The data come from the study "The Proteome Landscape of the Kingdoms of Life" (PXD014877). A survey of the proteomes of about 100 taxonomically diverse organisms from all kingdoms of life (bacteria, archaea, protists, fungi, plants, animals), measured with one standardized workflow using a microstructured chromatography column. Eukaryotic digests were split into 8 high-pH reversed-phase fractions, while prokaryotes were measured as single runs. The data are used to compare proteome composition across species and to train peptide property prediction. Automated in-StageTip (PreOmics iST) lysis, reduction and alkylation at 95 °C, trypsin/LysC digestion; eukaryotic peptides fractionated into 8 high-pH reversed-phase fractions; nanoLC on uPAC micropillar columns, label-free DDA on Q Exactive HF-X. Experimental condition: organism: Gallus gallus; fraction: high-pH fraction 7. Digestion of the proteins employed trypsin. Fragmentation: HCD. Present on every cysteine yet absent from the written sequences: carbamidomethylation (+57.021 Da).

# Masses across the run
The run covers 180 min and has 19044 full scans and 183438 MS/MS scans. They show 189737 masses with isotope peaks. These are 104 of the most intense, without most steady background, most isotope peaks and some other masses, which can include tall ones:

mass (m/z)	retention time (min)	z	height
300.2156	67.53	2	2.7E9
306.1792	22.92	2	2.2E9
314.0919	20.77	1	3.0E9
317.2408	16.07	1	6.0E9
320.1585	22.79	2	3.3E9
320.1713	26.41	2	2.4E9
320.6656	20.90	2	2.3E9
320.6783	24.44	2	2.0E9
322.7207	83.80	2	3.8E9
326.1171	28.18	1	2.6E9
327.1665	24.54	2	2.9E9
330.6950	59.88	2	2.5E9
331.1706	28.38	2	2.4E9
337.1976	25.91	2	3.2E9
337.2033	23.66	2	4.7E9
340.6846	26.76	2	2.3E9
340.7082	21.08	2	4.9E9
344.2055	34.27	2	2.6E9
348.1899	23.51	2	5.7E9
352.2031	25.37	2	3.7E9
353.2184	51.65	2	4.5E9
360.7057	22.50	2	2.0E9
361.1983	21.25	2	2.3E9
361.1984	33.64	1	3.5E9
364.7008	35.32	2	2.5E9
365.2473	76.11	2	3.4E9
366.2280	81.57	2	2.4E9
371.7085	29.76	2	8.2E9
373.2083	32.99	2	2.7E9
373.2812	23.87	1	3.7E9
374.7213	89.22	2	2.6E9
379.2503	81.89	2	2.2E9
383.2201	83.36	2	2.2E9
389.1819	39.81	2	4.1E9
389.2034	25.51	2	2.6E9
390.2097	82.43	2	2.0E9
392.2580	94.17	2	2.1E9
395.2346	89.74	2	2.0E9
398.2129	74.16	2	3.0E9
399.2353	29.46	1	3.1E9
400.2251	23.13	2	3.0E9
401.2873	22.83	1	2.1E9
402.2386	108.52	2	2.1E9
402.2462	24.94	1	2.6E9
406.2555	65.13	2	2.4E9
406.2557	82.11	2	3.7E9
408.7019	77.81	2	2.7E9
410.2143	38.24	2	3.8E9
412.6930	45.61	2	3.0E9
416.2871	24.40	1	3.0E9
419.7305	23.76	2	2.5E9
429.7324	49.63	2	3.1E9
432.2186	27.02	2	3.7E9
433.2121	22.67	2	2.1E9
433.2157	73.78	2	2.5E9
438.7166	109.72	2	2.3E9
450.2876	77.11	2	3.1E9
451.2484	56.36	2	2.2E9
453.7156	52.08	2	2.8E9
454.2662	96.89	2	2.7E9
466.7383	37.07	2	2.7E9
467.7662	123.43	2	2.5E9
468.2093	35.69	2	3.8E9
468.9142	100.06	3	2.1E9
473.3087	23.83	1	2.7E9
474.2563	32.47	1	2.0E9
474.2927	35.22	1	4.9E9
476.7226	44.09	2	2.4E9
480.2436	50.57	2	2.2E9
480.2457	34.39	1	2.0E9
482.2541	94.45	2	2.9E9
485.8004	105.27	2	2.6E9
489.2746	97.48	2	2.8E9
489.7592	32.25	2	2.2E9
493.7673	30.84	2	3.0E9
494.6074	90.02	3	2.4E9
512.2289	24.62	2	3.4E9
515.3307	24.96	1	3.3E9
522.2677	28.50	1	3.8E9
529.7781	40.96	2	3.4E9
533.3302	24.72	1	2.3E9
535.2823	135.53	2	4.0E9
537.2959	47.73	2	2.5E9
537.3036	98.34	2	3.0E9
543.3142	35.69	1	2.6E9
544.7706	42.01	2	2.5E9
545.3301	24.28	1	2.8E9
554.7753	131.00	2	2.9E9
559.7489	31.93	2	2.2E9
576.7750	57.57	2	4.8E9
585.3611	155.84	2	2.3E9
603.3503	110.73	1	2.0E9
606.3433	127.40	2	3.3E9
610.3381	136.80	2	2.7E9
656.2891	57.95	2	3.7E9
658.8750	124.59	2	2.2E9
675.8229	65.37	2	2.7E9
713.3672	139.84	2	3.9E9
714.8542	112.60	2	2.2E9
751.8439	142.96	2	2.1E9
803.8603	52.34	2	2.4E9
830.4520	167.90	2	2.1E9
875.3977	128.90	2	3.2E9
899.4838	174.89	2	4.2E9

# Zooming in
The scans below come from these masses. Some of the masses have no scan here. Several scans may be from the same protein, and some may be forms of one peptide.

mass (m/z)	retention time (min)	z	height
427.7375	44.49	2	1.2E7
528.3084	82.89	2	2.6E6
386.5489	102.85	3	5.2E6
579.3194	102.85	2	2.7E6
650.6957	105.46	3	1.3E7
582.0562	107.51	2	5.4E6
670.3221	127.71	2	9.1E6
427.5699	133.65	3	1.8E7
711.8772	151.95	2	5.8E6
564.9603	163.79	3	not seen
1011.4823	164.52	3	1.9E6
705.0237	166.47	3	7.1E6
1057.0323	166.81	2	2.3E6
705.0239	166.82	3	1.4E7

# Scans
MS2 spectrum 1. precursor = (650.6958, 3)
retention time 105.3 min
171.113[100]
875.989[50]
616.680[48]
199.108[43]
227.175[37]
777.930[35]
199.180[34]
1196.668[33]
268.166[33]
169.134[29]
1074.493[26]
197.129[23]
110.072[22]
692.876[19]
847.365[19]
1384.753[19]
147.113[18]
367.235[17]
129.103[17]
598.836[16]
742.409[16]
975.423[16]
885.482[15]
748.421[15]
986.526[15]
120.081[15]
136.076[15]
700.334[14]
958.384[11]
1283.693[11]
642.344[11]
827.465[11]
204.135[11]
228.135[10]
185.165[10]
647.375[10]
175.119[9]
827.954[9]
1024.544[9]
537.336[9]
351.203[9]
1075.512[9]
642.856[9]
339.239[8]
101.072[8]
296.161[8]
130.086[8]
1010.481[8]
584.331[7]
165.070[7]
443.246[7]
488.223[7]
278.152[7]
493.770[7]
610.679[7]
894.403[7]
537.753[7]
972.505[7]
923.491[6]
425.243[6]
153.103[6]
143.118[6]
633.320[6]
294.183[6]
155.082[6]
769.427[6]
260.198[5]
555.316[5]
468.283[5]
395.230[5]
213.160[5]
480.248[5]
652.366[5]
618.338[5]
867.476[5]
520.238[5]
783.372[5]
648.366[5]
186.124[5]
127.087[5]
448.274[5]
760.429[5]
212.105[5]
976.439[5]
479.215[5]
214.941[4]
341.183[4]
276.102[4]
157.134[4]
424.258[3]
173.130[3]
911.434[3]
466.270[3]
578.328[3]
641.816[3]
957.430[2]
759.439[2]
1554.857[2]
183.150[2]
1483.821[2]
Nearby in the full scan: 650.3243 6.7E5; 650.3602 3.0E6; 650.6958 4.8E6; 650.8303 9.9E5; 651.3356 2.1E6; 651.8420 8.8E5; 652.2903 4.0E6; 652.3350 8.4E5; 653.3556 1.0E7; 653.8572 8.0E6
Peaks accounted for:
147.113: y1+
260.198: y2+
448.274: y4+
647.375: y6+
748.421: y7+
885.482: y8+
443.246: y8++
986.526: y9+
493.770: y9++
1196.668: y11+
598.836: y11++
1283.693: y12+
642.344: y12++
1384.753: y13+
692.876: y13++
1483.821: y14+
742.409: y14++
1554.857: y15+
777.930: y15++
827.465: y16++
875.989: y17++
584.331: y17+++
616.680: y18+++
199.108: b2+
296.161: b3+
395.230: b4+
466.270: b5+
129.103: y1-H2O+
130.086: y1-NH3+
867.476: y8-H2O+
769.427: y15-NH3++
278.152: b3-H2O+
648.366: b7-H2O+
642.856: b13-H2O++
171.113: a2+
268.166: a3+
367.235: a4+
169.134: PV-CO internal
197.129: PV internal
294.183: PPV internal
468.283: PVAVT internal
555.316: PVAVTS internal
101.072: imm Q
110.072: imm H
Peptide: TPPVAVTSPITHTAQSTLK with an M+1 precursor [0.99]

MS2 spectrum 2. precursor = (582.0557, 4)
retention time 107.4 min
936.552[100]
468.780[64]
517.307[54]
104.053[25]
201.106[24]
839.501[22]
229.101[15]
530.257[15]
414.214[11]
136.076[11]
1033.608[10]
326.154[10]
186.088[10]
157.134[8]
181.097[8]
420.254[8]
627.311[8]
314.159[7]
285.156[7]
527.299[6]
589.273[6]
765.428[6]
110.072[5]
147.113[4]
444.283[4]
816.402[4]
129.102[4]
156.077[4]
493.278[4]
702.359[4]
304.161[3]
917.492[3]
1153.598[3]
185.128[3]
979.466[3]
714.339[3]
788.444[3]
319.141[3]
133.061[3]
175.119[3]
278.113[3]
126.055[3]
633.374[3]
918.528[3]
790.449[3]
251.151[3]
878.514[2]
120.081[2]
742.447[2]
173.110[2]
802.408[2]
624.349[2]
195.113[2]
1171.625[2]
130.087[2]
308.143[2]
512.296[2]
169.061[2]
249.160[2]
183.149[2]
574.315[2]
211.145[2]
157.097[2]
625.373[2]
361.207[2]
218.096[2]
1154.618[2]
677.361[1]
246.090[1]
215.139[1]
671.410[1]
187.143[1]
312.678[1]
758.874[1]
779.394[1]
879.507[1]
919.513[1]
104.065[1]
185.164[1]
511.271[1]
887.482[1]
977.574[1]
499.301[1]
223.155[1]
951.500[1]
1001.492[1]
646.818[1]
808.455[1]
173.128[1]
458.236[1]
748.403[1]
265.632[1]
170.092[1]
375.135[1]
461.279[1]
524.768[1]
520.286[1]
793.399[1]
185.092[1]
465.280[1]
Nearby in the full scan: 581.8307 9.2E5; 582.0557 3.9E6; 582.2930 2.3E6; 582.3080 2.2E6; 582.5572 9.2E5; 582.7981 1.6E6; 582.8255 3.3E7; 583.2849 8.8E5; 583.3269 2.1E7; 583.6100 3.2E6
Peaks accounted for:
175.119: y1+
304.161: y2+
530.257: y4+
265.632: y4++
627.311: y5+
314.159: y5++
714.339: y6+
1001.492: y9+
646.818: y12++
802.408: y15++
414.214: b3+
527.299: b4+
624.349: b5+
312.678: b5++
361.207: b6++
793.399: y15-H2O++
249.160: a2+
499.301: a4+
110.072: imm H
136.076: imm Y
Peptide: LYHLPPPTIGPHSTVSPPEER with an M+1 precursor [0.90]

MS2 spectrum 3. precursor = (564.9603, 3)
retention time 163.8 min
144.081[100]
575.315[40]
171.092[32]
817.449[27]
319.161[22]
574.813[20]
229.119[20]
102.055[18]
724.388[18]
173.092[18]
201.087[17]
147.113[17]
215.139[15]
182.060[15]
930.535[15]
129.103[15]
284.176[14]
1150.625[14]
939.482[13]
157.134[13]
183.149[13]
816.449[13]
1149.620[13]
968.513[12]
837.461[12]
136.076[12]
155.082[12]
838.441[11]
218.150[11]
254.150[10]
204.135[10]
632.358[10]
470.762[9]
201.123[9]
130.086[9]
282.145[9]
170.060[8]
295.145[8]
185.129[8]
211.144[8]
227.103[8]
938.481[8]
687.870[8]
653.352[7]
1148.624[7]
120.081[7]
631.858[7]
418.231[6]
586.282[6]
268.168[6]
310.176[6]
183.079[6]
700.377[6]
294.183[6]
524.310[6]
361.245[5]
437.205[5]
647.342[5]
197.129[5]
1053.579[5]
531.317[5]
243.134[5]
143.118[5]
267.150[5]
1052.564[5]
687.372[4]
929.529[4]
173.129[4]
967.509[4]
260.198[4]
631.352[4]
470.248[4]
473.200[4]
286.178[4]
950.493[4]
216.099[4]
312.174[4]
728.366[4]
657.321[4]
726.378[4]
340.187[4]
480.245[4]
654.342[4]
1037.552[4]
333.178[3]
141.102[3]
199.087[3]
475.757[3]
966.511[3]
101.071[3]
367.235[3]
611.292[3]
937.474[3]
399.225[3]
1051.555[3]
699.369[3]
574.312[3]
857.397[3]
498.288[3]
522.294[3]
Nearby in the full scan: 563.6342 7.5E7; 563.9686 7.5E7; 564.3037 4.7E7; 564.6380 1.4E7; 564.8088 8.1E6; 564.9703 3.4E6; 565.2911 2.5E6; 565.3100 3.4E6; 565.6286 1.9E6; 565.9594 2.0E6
Peaks accounted for:
147.113: y1+
838.441: y7+
939.482: y8+
470.248: y8++
1052.564: y9+
724.388: y12++
129.103: y1-H2O+
130.086: y1-NH3+
120.081: imm F
136.076: imm Y
Peptide: TSGFTFITYGVSWVK [0.45]

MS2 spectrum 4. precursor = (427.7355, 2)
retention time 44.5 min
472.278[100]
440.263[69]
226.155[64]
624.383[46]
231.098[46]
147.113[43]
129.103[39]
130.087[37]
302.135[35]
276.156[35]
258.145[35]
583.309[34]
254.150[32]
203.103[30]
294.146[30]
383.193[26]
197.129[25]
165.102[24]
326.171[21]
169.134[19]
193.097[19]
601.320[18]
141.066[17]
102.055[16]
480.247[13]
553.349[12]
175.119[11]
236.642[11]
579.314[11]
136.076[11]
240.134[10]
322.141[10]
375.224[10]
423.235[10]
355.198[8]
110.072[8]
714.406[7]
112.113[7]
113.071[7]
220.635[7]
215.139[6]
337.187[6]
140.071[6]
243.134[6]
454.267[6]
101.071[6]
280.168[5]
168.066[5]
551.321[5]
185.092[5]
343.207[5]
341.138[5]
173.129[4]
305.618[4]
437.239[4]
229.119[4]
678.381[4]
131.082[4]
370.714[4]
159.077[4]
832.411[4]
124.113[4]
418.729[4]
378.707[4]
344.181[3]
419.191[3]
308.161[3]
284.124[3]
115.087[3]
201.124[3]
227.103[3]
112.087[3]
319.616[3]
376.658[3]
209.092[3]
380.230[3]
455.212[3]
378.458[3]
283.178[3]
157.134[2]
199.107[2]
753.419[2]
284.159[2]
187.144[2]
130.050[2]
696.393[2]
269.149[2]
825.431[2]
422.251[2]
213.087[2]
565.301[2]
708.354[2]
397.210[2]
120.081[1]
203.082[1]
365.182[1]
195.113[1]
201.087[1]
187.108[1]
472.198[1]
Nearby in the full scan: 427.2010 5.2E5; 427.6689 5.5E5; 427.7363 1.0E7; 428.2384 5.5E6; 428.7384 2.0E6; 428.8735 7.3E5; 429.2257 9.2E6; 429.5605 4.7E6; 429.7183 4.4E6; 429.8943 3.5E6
Peaks accounted for: -
Peptide: no reliable match
Several fragments fit a peptide of similar m/z: TEALPPAR/2 at m/z 427.74, with y1+ 175.119, b2+ 231.098, b3+ 302.135, y3+ 343.207, y4+ 440.263, y5+ 553.349, y6+ 624.383

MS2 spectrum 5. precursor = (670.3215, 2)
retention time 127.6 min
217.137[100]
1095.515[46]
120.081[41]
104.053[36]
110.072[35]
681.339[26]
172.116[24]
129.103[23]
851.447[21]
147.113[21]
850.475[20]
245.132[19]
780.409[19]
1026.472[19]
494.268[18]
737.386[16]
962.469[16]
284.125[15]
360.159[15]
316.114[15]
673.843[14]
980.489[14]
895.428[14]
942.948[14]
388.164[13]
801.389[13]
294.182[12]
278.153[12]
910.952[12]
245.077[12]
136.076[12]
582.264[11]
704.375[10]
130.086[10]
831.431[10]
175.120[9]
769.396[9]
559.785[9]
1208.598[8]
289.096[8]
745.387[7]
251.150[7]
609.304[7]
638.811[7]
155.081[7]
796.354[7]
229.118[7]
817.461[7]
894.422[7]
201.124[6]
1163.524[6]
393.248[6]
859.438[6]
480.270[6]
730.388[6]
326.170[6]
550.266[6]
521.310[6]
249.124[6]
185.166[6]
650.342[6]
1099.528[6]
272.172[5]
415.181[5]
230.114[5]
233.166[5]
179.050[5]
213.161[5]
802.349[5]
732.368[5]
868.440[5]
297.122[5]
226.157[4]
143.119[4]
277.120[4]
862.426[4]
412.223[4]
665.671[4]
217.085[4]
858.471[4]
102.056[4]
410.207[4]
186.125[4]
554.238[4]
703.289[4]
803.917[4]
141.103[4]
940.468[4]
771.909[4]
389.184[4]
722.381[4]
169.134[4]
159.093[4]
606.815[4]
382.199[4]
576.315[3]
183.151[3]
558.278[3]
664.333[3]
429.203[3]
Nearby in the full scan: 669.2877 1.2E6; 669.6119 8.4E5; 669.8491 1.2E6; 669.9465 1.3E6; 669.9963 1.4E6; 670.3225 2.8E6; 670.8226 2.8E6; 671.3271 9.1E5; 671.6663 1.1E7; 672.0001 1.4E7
Peaks accounted for:
147.113: y1+
294.182: y2+
393.248: y3+
521.310: y4+
681.339: y5+
780.409: y6+
851.447: y7+
980.489: y8+
1095.515: y9+
1208.598: y10+
245.132: b2+
360.159: b3+
129.103: y1-H2O+
130.086: y1-NH3+
382.199: y6-NH3++
962.469: y8-H2O+
217.137: a2+
316.114: DEA internal
388.164: VCQ internal
415.181: DEAV internal
102.056: imm E
104.053: imm M
120.081: imm F
Peptide: MLDEAVCQVFK [0.99]

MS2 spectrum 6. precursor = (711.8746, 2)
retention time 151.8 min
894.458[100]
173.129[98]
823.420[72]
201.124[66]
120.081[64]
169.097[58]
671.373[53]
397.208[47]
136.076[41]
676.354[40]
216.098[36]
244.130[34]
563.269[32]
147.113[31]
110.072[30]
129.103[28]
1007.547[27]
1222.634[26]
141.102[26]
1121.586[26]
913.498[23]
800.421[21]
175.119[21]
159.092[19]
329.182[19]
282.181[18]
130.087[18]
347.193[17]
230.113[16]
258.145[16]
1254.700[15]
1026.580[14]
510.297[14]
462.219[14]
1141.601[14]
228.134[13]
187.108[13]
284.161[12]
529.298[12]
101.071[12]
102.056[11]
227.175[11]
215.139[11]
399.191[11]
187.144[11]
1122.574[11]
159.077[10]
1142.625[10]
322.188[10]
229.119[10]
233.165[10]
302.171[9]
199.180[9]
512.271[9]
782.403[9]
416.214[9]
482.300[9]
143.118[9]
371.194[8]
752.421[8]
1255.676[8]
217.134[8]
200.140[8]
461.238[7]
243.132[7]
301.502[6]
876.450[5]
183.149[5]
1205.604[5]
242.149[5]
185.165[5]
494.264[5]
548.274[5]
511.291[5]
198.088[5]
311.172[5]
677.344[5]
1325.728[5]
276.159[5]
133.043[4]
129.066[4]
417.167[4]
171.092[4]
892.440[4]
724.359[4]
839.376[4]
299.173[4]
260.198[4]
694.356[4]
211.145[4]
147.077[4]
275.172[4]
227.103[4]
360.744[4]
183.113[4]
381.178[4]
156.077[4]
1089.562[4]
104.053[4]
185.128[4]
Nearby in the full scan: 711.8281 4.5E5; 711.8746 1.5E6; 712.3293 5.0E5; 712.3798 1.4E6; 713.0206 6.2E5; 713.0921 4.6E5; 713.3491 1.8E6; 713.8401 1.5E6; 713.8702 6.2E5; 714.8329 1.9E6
Peaks accounted for:
147.113: y1+
276.159: y2+
347.193: y3+
462.219: y4+
563.269: y5+
676.354: y6+
823.420: y7+
894.458: y8+
1007.547: y9+
1121.586: y10+
1222.634: y11+
201.124: b2+
302.171: b3+
416.214: b4+
529.298: b5+
129.103: y1-H2O+
130.087: y1-NH3+
258.145: y2-H2O+
329.182: y3-H2O+
876.450: y8-H2O+
1205.604: y11-NH3+
183.113: b2-H2O+
284.161: b3-H2O+
399.191: b4-NH3+
511.291: b5-H2O+
512.271: b5-NH3+
173.129: a2+
185.128: LA internal
187.144: LT-CO internal
198.088: TN-H2O internal
200.140: NL-CO internal
215.139: LT internal
216.098: TN internal
228.134: NL internal
299.173: NLA internal
102.056: imm E
120.081: imm F
Peptide: SLTNLAFLTDAEK [0.99]

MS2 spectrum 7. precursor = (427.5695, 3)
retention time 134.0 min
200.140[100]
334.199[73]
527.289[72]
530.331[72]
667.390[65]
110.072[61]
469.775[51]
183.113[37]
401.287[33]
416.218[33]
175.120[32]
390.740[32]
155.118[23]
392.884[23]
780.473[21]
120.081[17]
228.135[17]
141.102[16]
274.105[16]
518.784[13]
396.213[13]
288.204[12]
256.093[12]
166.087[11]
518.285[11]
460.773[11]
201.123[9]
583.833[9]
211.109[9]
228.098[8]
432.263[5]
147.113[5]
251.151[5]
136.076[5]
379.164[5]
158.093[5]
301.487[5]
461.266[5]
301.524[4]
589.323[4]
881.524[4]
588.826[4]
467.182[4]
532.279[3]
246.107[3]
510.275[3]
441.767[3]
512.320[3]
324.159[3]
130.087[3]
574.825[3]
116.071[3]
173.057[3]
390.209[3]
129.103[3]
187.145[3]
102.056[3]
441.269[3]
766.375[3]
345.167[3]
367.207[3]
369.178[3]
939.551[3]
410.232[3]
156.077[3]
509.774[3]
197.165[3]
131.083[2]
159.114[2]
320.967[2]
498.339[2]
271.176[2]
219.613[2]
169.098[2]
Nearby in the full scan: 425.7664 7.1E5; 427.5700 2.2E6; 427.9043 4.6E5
Peaks accounted for: -
Peptide: no confident match

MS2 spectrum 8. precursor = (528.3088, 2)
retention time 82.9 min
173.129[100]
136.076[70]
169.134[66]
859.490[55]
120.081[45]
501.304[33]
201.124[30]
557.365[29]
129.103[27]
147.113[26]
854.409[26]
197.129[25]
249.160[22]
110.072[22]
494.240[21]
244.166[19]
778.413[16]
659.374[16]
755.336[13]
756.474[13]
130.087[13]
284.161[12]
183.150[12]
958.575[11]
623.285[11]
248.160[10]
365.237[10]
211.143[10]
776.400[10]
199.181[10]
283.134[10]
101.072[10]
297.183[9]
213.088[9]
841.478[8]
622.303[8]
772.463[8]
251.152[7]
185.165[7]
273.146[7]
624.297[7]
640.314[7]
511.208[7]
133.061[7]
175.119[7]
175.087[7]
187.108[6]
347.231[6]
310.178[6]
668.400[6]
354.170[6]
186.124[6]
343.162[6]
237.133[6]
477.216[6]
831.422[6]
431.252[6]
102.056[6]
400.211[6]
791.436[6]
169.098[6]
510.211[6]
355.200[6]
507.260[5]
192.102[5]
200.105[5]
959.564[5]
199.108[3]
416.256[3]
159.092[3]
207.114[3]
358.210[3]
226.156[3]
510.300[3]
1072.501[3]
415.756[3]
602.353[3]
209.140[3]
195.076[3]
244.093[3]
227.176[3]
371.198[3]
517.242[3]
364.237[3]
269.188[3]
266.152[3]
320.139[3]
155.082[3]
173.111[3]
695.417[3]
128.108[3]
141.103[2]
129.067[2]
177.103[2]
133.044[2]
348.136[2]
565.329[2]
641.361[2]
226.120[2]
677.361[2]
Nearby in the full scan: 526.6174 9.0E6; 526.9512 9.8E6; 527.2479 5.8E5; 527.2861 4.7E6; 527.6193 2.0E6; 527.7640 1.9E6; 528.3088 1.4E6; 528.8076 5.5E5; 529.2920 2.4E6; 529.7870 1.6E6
Peaks accounted for:
147.113: y1+
347.231: y3+
501.304: y5+
602.353: y6+
659.374: y7+
772.463: y8+
859.490: y9+
197.129: b2+
284.161: b3+
129.103: y1-H2O+
130.087: y1-NH3+
641.361: y7-H2O+
841.478: y9-H2O+
266.152: b3-H2O+
778.413: b9-H2O+
169.134: a2+
343.162: TPGS internal
355.200: PGSL internal
Peptide: PVSLGTPGSLK [0.99]

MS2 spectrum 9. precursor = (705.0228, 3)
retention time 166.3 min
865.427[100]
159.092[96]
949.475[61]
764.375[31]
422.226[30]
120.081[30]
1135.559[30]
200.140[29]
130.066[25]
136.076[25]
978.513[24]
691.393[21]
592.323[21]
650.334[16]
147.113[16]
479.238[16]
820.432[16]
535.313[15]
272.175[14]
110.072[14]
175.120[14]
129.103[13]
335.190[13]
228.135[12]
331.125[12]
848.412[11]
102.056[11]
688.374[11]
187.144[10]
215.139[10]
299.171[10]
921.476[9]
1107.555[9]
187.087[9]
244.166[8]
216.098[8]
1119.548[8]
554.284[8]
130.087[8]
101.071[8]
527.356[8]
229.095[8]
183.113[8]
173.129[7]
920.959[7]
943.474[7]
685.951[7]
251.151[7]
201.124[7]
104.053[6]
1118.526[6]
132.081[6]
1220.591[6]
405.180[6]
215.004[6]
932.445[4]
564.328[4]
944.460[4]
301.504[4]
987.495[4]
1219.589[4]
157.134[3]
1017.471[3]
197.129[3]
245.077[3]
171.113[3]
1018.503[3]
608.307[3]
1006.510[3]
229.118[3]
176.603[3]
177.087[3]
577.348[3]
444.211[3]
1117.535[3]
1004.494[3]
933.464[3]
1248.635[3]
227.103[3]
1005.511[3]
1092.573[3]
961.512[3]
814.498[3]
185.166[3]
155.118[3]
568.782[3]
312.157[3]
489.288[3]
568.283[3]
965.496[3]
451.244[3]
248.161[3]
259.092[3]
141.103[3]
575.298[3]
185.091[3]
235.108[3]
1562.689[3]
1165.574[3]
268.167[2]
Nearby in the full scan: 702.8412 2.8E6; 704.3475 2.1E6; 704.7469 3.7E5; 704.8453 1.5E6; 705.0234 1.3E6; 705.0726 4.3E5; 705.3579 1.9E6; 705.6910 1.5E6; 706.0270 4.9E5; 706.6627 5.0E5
Peaks accounted for:
147.113: y1+
248.161: y2+
335.190: y3+
422.226: y4+
535.313: y5+
650.334: y6+
764.375: y7+
865.427: y8+
978.513: y9+
229.095: b2+
479.238: b4+
592.323: b5+
691.393: b6+
820.432: b7+
949.475: b8+
1135.559: b9+
568.283: b9++
1248.635: b10+
933.464: b16++
129.103: y1-H2O+
130.087: y1-NH3+
159.092: y3-H2O++
848.412: y8-NH3+
575.298: b5-NH3+
932.445: b8-NH3+
1117.535: b9-H2O+
1118.526: b9-NH3+
451.244: a4+
564.328: a5+
921.476: a8+
1107.555: a9+
173.129: IS-CO internal
183.113: IS-H2O internal
187.144: IT-CO internal
197.129: IT-H2O internal
200.140: NI-CO internal
201.124: IS internal
215.139: IT internal
216.098: TN internal
228.135: NI internal
229.118: VE internal
251.151: IH internal
259.092: EE internal
331.125: TND internal
444.211: ITND internal
102.056: imm E
110.072: imm H
568.782: b9++ 13C
Peptide: NNIHLVEEWITNDISSTK [0.99]

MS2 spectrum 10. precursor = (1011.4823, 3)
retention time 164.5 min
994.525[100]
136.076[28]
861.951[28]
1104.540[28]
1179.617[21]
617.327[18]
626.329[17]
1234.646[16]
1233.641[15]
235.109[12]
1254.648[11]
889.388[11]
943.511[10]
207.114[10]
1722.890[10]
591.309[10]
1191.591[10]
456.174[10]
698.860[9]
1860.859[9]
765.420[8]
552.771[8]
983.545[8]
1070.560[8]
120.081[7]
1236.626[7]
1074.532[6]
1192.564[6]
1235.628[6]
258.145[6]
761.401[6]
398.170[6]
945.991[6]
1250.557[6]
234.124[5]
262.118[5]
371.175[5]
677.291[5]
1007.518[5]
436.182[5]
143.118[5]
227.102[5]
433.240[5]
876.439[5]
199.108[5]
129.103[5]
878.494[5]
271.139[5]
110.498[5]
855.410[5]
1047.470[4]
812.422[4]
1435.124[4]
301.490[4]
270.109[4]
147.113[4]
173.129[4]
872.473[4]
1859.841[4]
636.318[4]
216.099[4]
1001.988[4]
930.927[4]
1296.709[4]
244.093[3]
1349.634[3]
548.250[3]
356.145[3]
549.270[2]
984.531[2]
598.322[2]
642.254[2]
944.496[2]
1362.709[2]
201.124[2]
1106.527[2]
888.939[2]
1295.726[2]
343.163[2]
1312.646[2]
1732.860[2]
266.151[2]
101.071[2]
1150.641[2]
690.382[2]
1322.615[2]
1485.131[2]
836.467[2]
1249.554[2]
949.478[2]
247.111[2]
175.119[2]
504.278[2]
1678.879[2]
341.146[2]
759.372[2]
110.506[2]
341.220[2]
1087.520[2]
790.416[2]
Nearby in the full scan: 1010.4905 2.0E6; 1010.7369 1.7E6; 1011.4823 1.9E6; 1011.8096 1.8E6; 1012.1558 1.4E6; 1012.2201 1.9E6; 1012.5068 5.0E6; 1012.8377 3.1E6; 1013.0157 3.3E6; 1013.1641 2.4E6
Peaks accounted for:
147.113: y1+
433.240: y4+
504.278: y5+
591.309: y6+
690.382: y7+
761.401: y8+
876.439: y9+
1104.540: y11+
552.771: y11++
1322.615: y13+
889.388: y18++
201.124: b2+
258.145: b3+
765.420: b8+
836.467: b9+
983.545: b10+
1070.560: b11+
1254.648: b13+
855.410: b18++
129.103: y1-H2O+
1087.520: y11-NH3+
1236.626: b13-H2O+
173.129: a2+
216.099: SAG internal
244.093: GDA internal
270.109: PGD internal
341.146: PGDA internal
456.174: PGDAD internal
101.071: imm Q
120.081: imm F
Peptide: SLGLSLGHAFSPSPGDADMSPMDAVSAGTQK with an M+1 precursor [0.99]

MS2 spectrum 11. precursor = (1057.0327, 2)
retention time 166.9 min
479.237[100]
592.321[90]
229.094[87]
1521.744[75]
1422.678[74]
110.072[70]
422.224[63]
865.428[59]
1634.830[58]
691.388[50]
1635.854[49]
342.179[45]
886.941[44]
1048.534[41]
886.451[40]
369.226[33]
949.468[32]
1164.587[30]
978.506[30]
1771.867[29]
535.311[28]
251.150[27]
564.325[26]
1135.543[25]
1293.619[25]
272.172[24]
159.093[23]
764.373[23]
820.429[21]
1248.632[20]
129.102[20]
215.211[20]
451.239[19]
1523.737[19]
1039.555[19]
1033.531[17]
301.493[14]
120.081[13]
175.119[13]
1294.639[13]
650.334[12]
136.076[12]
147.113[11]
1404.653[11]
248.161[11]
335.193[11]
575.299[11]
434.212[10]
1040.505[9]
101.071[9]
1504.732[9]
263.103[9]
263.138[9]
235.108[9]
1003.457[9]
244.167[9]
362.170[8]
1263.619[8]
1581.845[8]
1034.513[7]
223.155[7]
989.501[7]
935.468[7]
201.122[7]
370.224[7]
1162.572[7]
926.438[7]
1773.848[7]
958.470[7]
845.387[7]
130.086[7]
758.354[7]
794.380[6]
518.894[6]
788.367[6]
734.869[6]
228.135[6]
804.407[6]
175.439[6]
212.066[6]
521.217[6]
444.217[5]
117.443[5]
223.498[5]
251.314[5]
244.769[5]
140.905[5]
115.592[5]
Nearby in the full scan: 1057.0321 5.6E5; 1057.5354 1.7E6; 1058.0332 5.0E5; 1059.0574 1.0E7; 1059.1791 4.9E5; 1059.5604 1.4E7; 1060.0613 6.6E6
The same neutral mass as scan 9, at another charge. The peaks in common include scan 9's y2+, y3+, y4+, y5+, y6+, y7+, y8+ and y9+.
Peaks accounted for:
147.113: y1+
248.161: y2+
335.193: y3+
422.224: y4+
535.311: y5+
650.334: y6+
764.373: y7+
865.428: y8+
978.506: y9+
1164.587: y10+
1293.619: y11+
1422.678: y12+
1521.744: y13+
1634.830: y14+
1771.867: y15+
886.451: y15++
229.094: b2+
342.179: b3+
479.237: b4+
592.321: b5+
691.388: b6+
820.429: b7+
949.468: b8+
1135.543: b9+
1248.632: b10+
129.102: y1-H2O+
130.086: y1-NH3+
1404.653: y12-H2O+
1504.732: y13-NH3+
212.066: b2-NH3+
575.299: b5-NH3+
451.239: a4+
564.325: a5+
1048.534: parent-NH3++
201.122: IS internal
223.155: IH-CO internal
228.135: NI internal
251.150: IH internal
110.072: imm H
159.093: imm W
Peptide: NNIHLVEEWITNDISSTK [0.99]

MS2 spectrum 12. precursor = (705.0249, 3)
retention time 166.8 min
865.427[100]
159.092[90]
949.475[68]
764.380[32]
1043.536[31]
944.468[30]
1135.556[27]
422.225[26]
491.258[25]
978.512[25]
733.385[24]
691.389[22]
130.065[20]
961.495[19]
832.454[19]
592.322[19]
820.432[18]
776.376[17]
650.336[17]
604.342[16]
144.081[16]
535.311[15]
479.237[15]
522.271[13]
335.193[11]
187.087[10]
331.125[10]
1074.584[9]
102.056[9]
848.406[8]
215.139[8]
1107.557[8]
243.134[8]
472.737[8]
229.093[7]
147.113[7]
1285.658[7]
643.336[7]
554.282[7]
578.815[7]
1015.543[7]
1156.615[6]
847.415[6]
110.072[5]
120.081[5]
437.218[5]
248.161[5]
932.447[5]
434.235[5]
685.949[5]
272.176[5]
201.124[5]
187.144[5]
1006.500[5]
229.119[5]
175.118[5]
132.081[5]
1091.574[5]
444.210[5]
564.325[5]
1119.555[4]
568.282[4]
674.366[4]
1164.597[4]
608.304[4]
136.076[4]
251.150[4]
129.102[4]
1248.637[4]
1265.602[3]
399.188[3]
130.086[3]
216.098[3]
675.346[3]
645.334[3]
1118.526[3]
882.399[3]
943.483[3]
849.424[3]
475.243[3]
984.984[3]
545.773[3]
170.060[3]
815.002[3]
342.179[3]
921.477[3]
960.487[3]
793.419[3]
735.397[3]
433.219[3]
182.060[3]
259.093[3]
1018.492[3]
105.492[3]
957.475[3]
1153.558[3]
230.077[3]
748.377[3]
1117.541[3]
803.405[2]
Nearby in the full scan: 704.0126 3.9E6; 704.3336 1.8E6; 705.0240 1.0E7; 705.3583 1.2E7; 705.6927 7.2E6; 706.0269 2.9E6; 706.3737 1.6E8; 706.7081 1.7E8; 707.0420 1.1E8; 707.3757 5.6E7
The same neutral mass as scan 11, in a different charge state and at about the same time. The peaks in common include that scan's y3+, y4+, y5+, y6+, y7+, y8+, y9+ and y10+.
Peaks accounted for:
147.113: y1+
248.161: y2+
335.193: y3+
422.225: y4+
535.311: y5+
650.336: y6+
764.380: y7+
865.427: y8+
433.219: y8++
978.512: y9+
1164.597: y10+
229.093: b2+
342.179: b3+
479.237: b4+
592.322: b5+
691.389: b6+
820.432: b7+
949.475: b8+
475.243: b8++
1135.556: b9+
568.282: b9++
1248.637: b10+
675.346: b11++
129.102: y1-H2O+
130.086: y1-NH3+
847.415: y8-H2O+
848.406: y8-NH3+
674.366: b6-NH3+
803.405: b7-NH3+
932.447: b8-NH3+
1117.541: b9-H2O+
1118.526: b9-NH3+
564.325: a5+
921.477: a8+
1107.557: a9+
187.144: IT-CO internal
201.124: IS internal
215.139: IT internal
216.098: TN internal
229.119: VE internal
230.077: ND internal
251.150: IH internal
259.093: EE internal
331.125: TND internal
444.210: ITND internal
102.056: imm E
110.072: imm H
Peptide: NNIHLVEEWITNDISSTK [0.99]

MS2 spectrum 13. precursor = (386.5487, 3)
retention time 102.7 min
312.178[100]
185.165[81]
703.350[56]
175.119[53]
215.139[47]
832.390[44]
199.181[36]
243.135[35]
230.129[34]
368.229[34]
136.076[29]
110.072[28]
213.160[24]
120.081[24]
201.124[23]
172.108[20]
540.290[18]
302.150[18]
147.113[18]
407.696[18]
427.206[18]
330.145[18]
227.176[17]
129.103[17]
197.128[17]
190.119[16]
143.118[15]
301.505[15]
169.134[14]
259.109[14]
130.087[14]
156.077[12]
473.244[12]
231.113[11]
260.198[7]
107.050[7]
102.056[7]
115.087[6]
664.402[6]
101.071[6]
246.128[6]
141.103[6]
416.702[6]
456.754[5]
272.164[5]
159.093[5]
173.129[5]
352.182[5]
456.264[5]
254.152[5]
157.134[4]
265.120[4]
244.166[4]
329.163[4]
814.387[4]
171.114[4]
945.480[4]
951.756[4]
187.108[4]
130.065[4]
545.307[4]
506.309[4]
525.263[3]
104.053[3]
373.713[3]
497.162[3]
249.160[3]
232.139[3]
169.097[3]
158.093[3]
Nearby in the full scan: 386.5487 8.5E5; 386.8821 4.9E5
Peaks accounted for:
175.119: y1+
312.178: y2+
427.206: y3+
540.290: y4+
703.350: y5+
352.182: y5++
832.390: y6+
416.702: y6++
945.480: y7+
473.244: y7++
213.160: b2+
158.093: y1-NH3+
814.387: y6-H2O+
407.696: y6-H2O++
185.165: a2+
215.139: LE-CO internal
243.135: LE internal
102.056: imm E
110.072: imm H
136.076: imm Y
Peptide: IVLEYLDHR [0.99]

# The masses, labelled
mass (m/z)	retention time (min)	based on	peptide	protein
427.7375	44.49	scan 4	not assigned	-
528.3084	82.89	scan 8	PVSLGTPGSLK	NAV1
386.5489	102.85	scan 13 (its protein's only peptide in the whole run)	IVLEYLDHR	SLC44A5 (rests on one peptide)
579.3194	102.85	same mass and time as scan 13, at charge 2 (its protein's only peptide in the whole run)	IVLEYLDHR	SLC44A5 (rests on one peptide)
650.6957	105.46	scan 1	TPPVAVTSPITHTAQSTLK with an M+1 precursor	NAV1
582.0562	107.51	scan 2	LYHLPPPTIGPHSTVSPPEER with an M+1 precursor	NAV1
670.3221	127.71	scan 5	MLDEAVCQVFK	NAV1
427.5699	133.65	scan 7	not assigned	-
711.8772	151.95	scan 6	SLTNLAFLTDAEK	NAV1
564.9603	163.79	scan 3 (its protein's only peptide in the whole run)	TSGFTFITYGVSWVK (only a guess)	MAb 110 heavy chain (A0A0F7QZE4), if the peptide is right (rests on one peptide)
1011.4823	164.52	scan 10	SLGLSLGHAFSPSPGDADMSPMDAVSAGTQK with an M+1 precursor	NAV1
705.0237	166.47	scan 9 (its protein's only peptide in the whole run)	NNIHLVEEWITNDISSTK	NMNAT1 (rests on one peptide)
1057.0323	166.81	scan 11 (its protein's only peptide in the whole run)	NNIHLVEEWITNDISSTK	NMNAT1 (rests on one peptide)
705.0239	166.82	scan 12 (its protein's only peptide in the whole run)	NNIHLVEEWITNDISSTK	NMNAT1 (rests on one peptide)

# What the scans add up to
- Scans 1, 2, 5, 6, 8 and 10: 6 peptides of Neuron navigator 1 (NAV1, A0A8V1AD28). These scans cover residues 278-290, 704-714, 718-736, 1560-1590, 1631-1641 and 1985-2005 of its 2051 residues.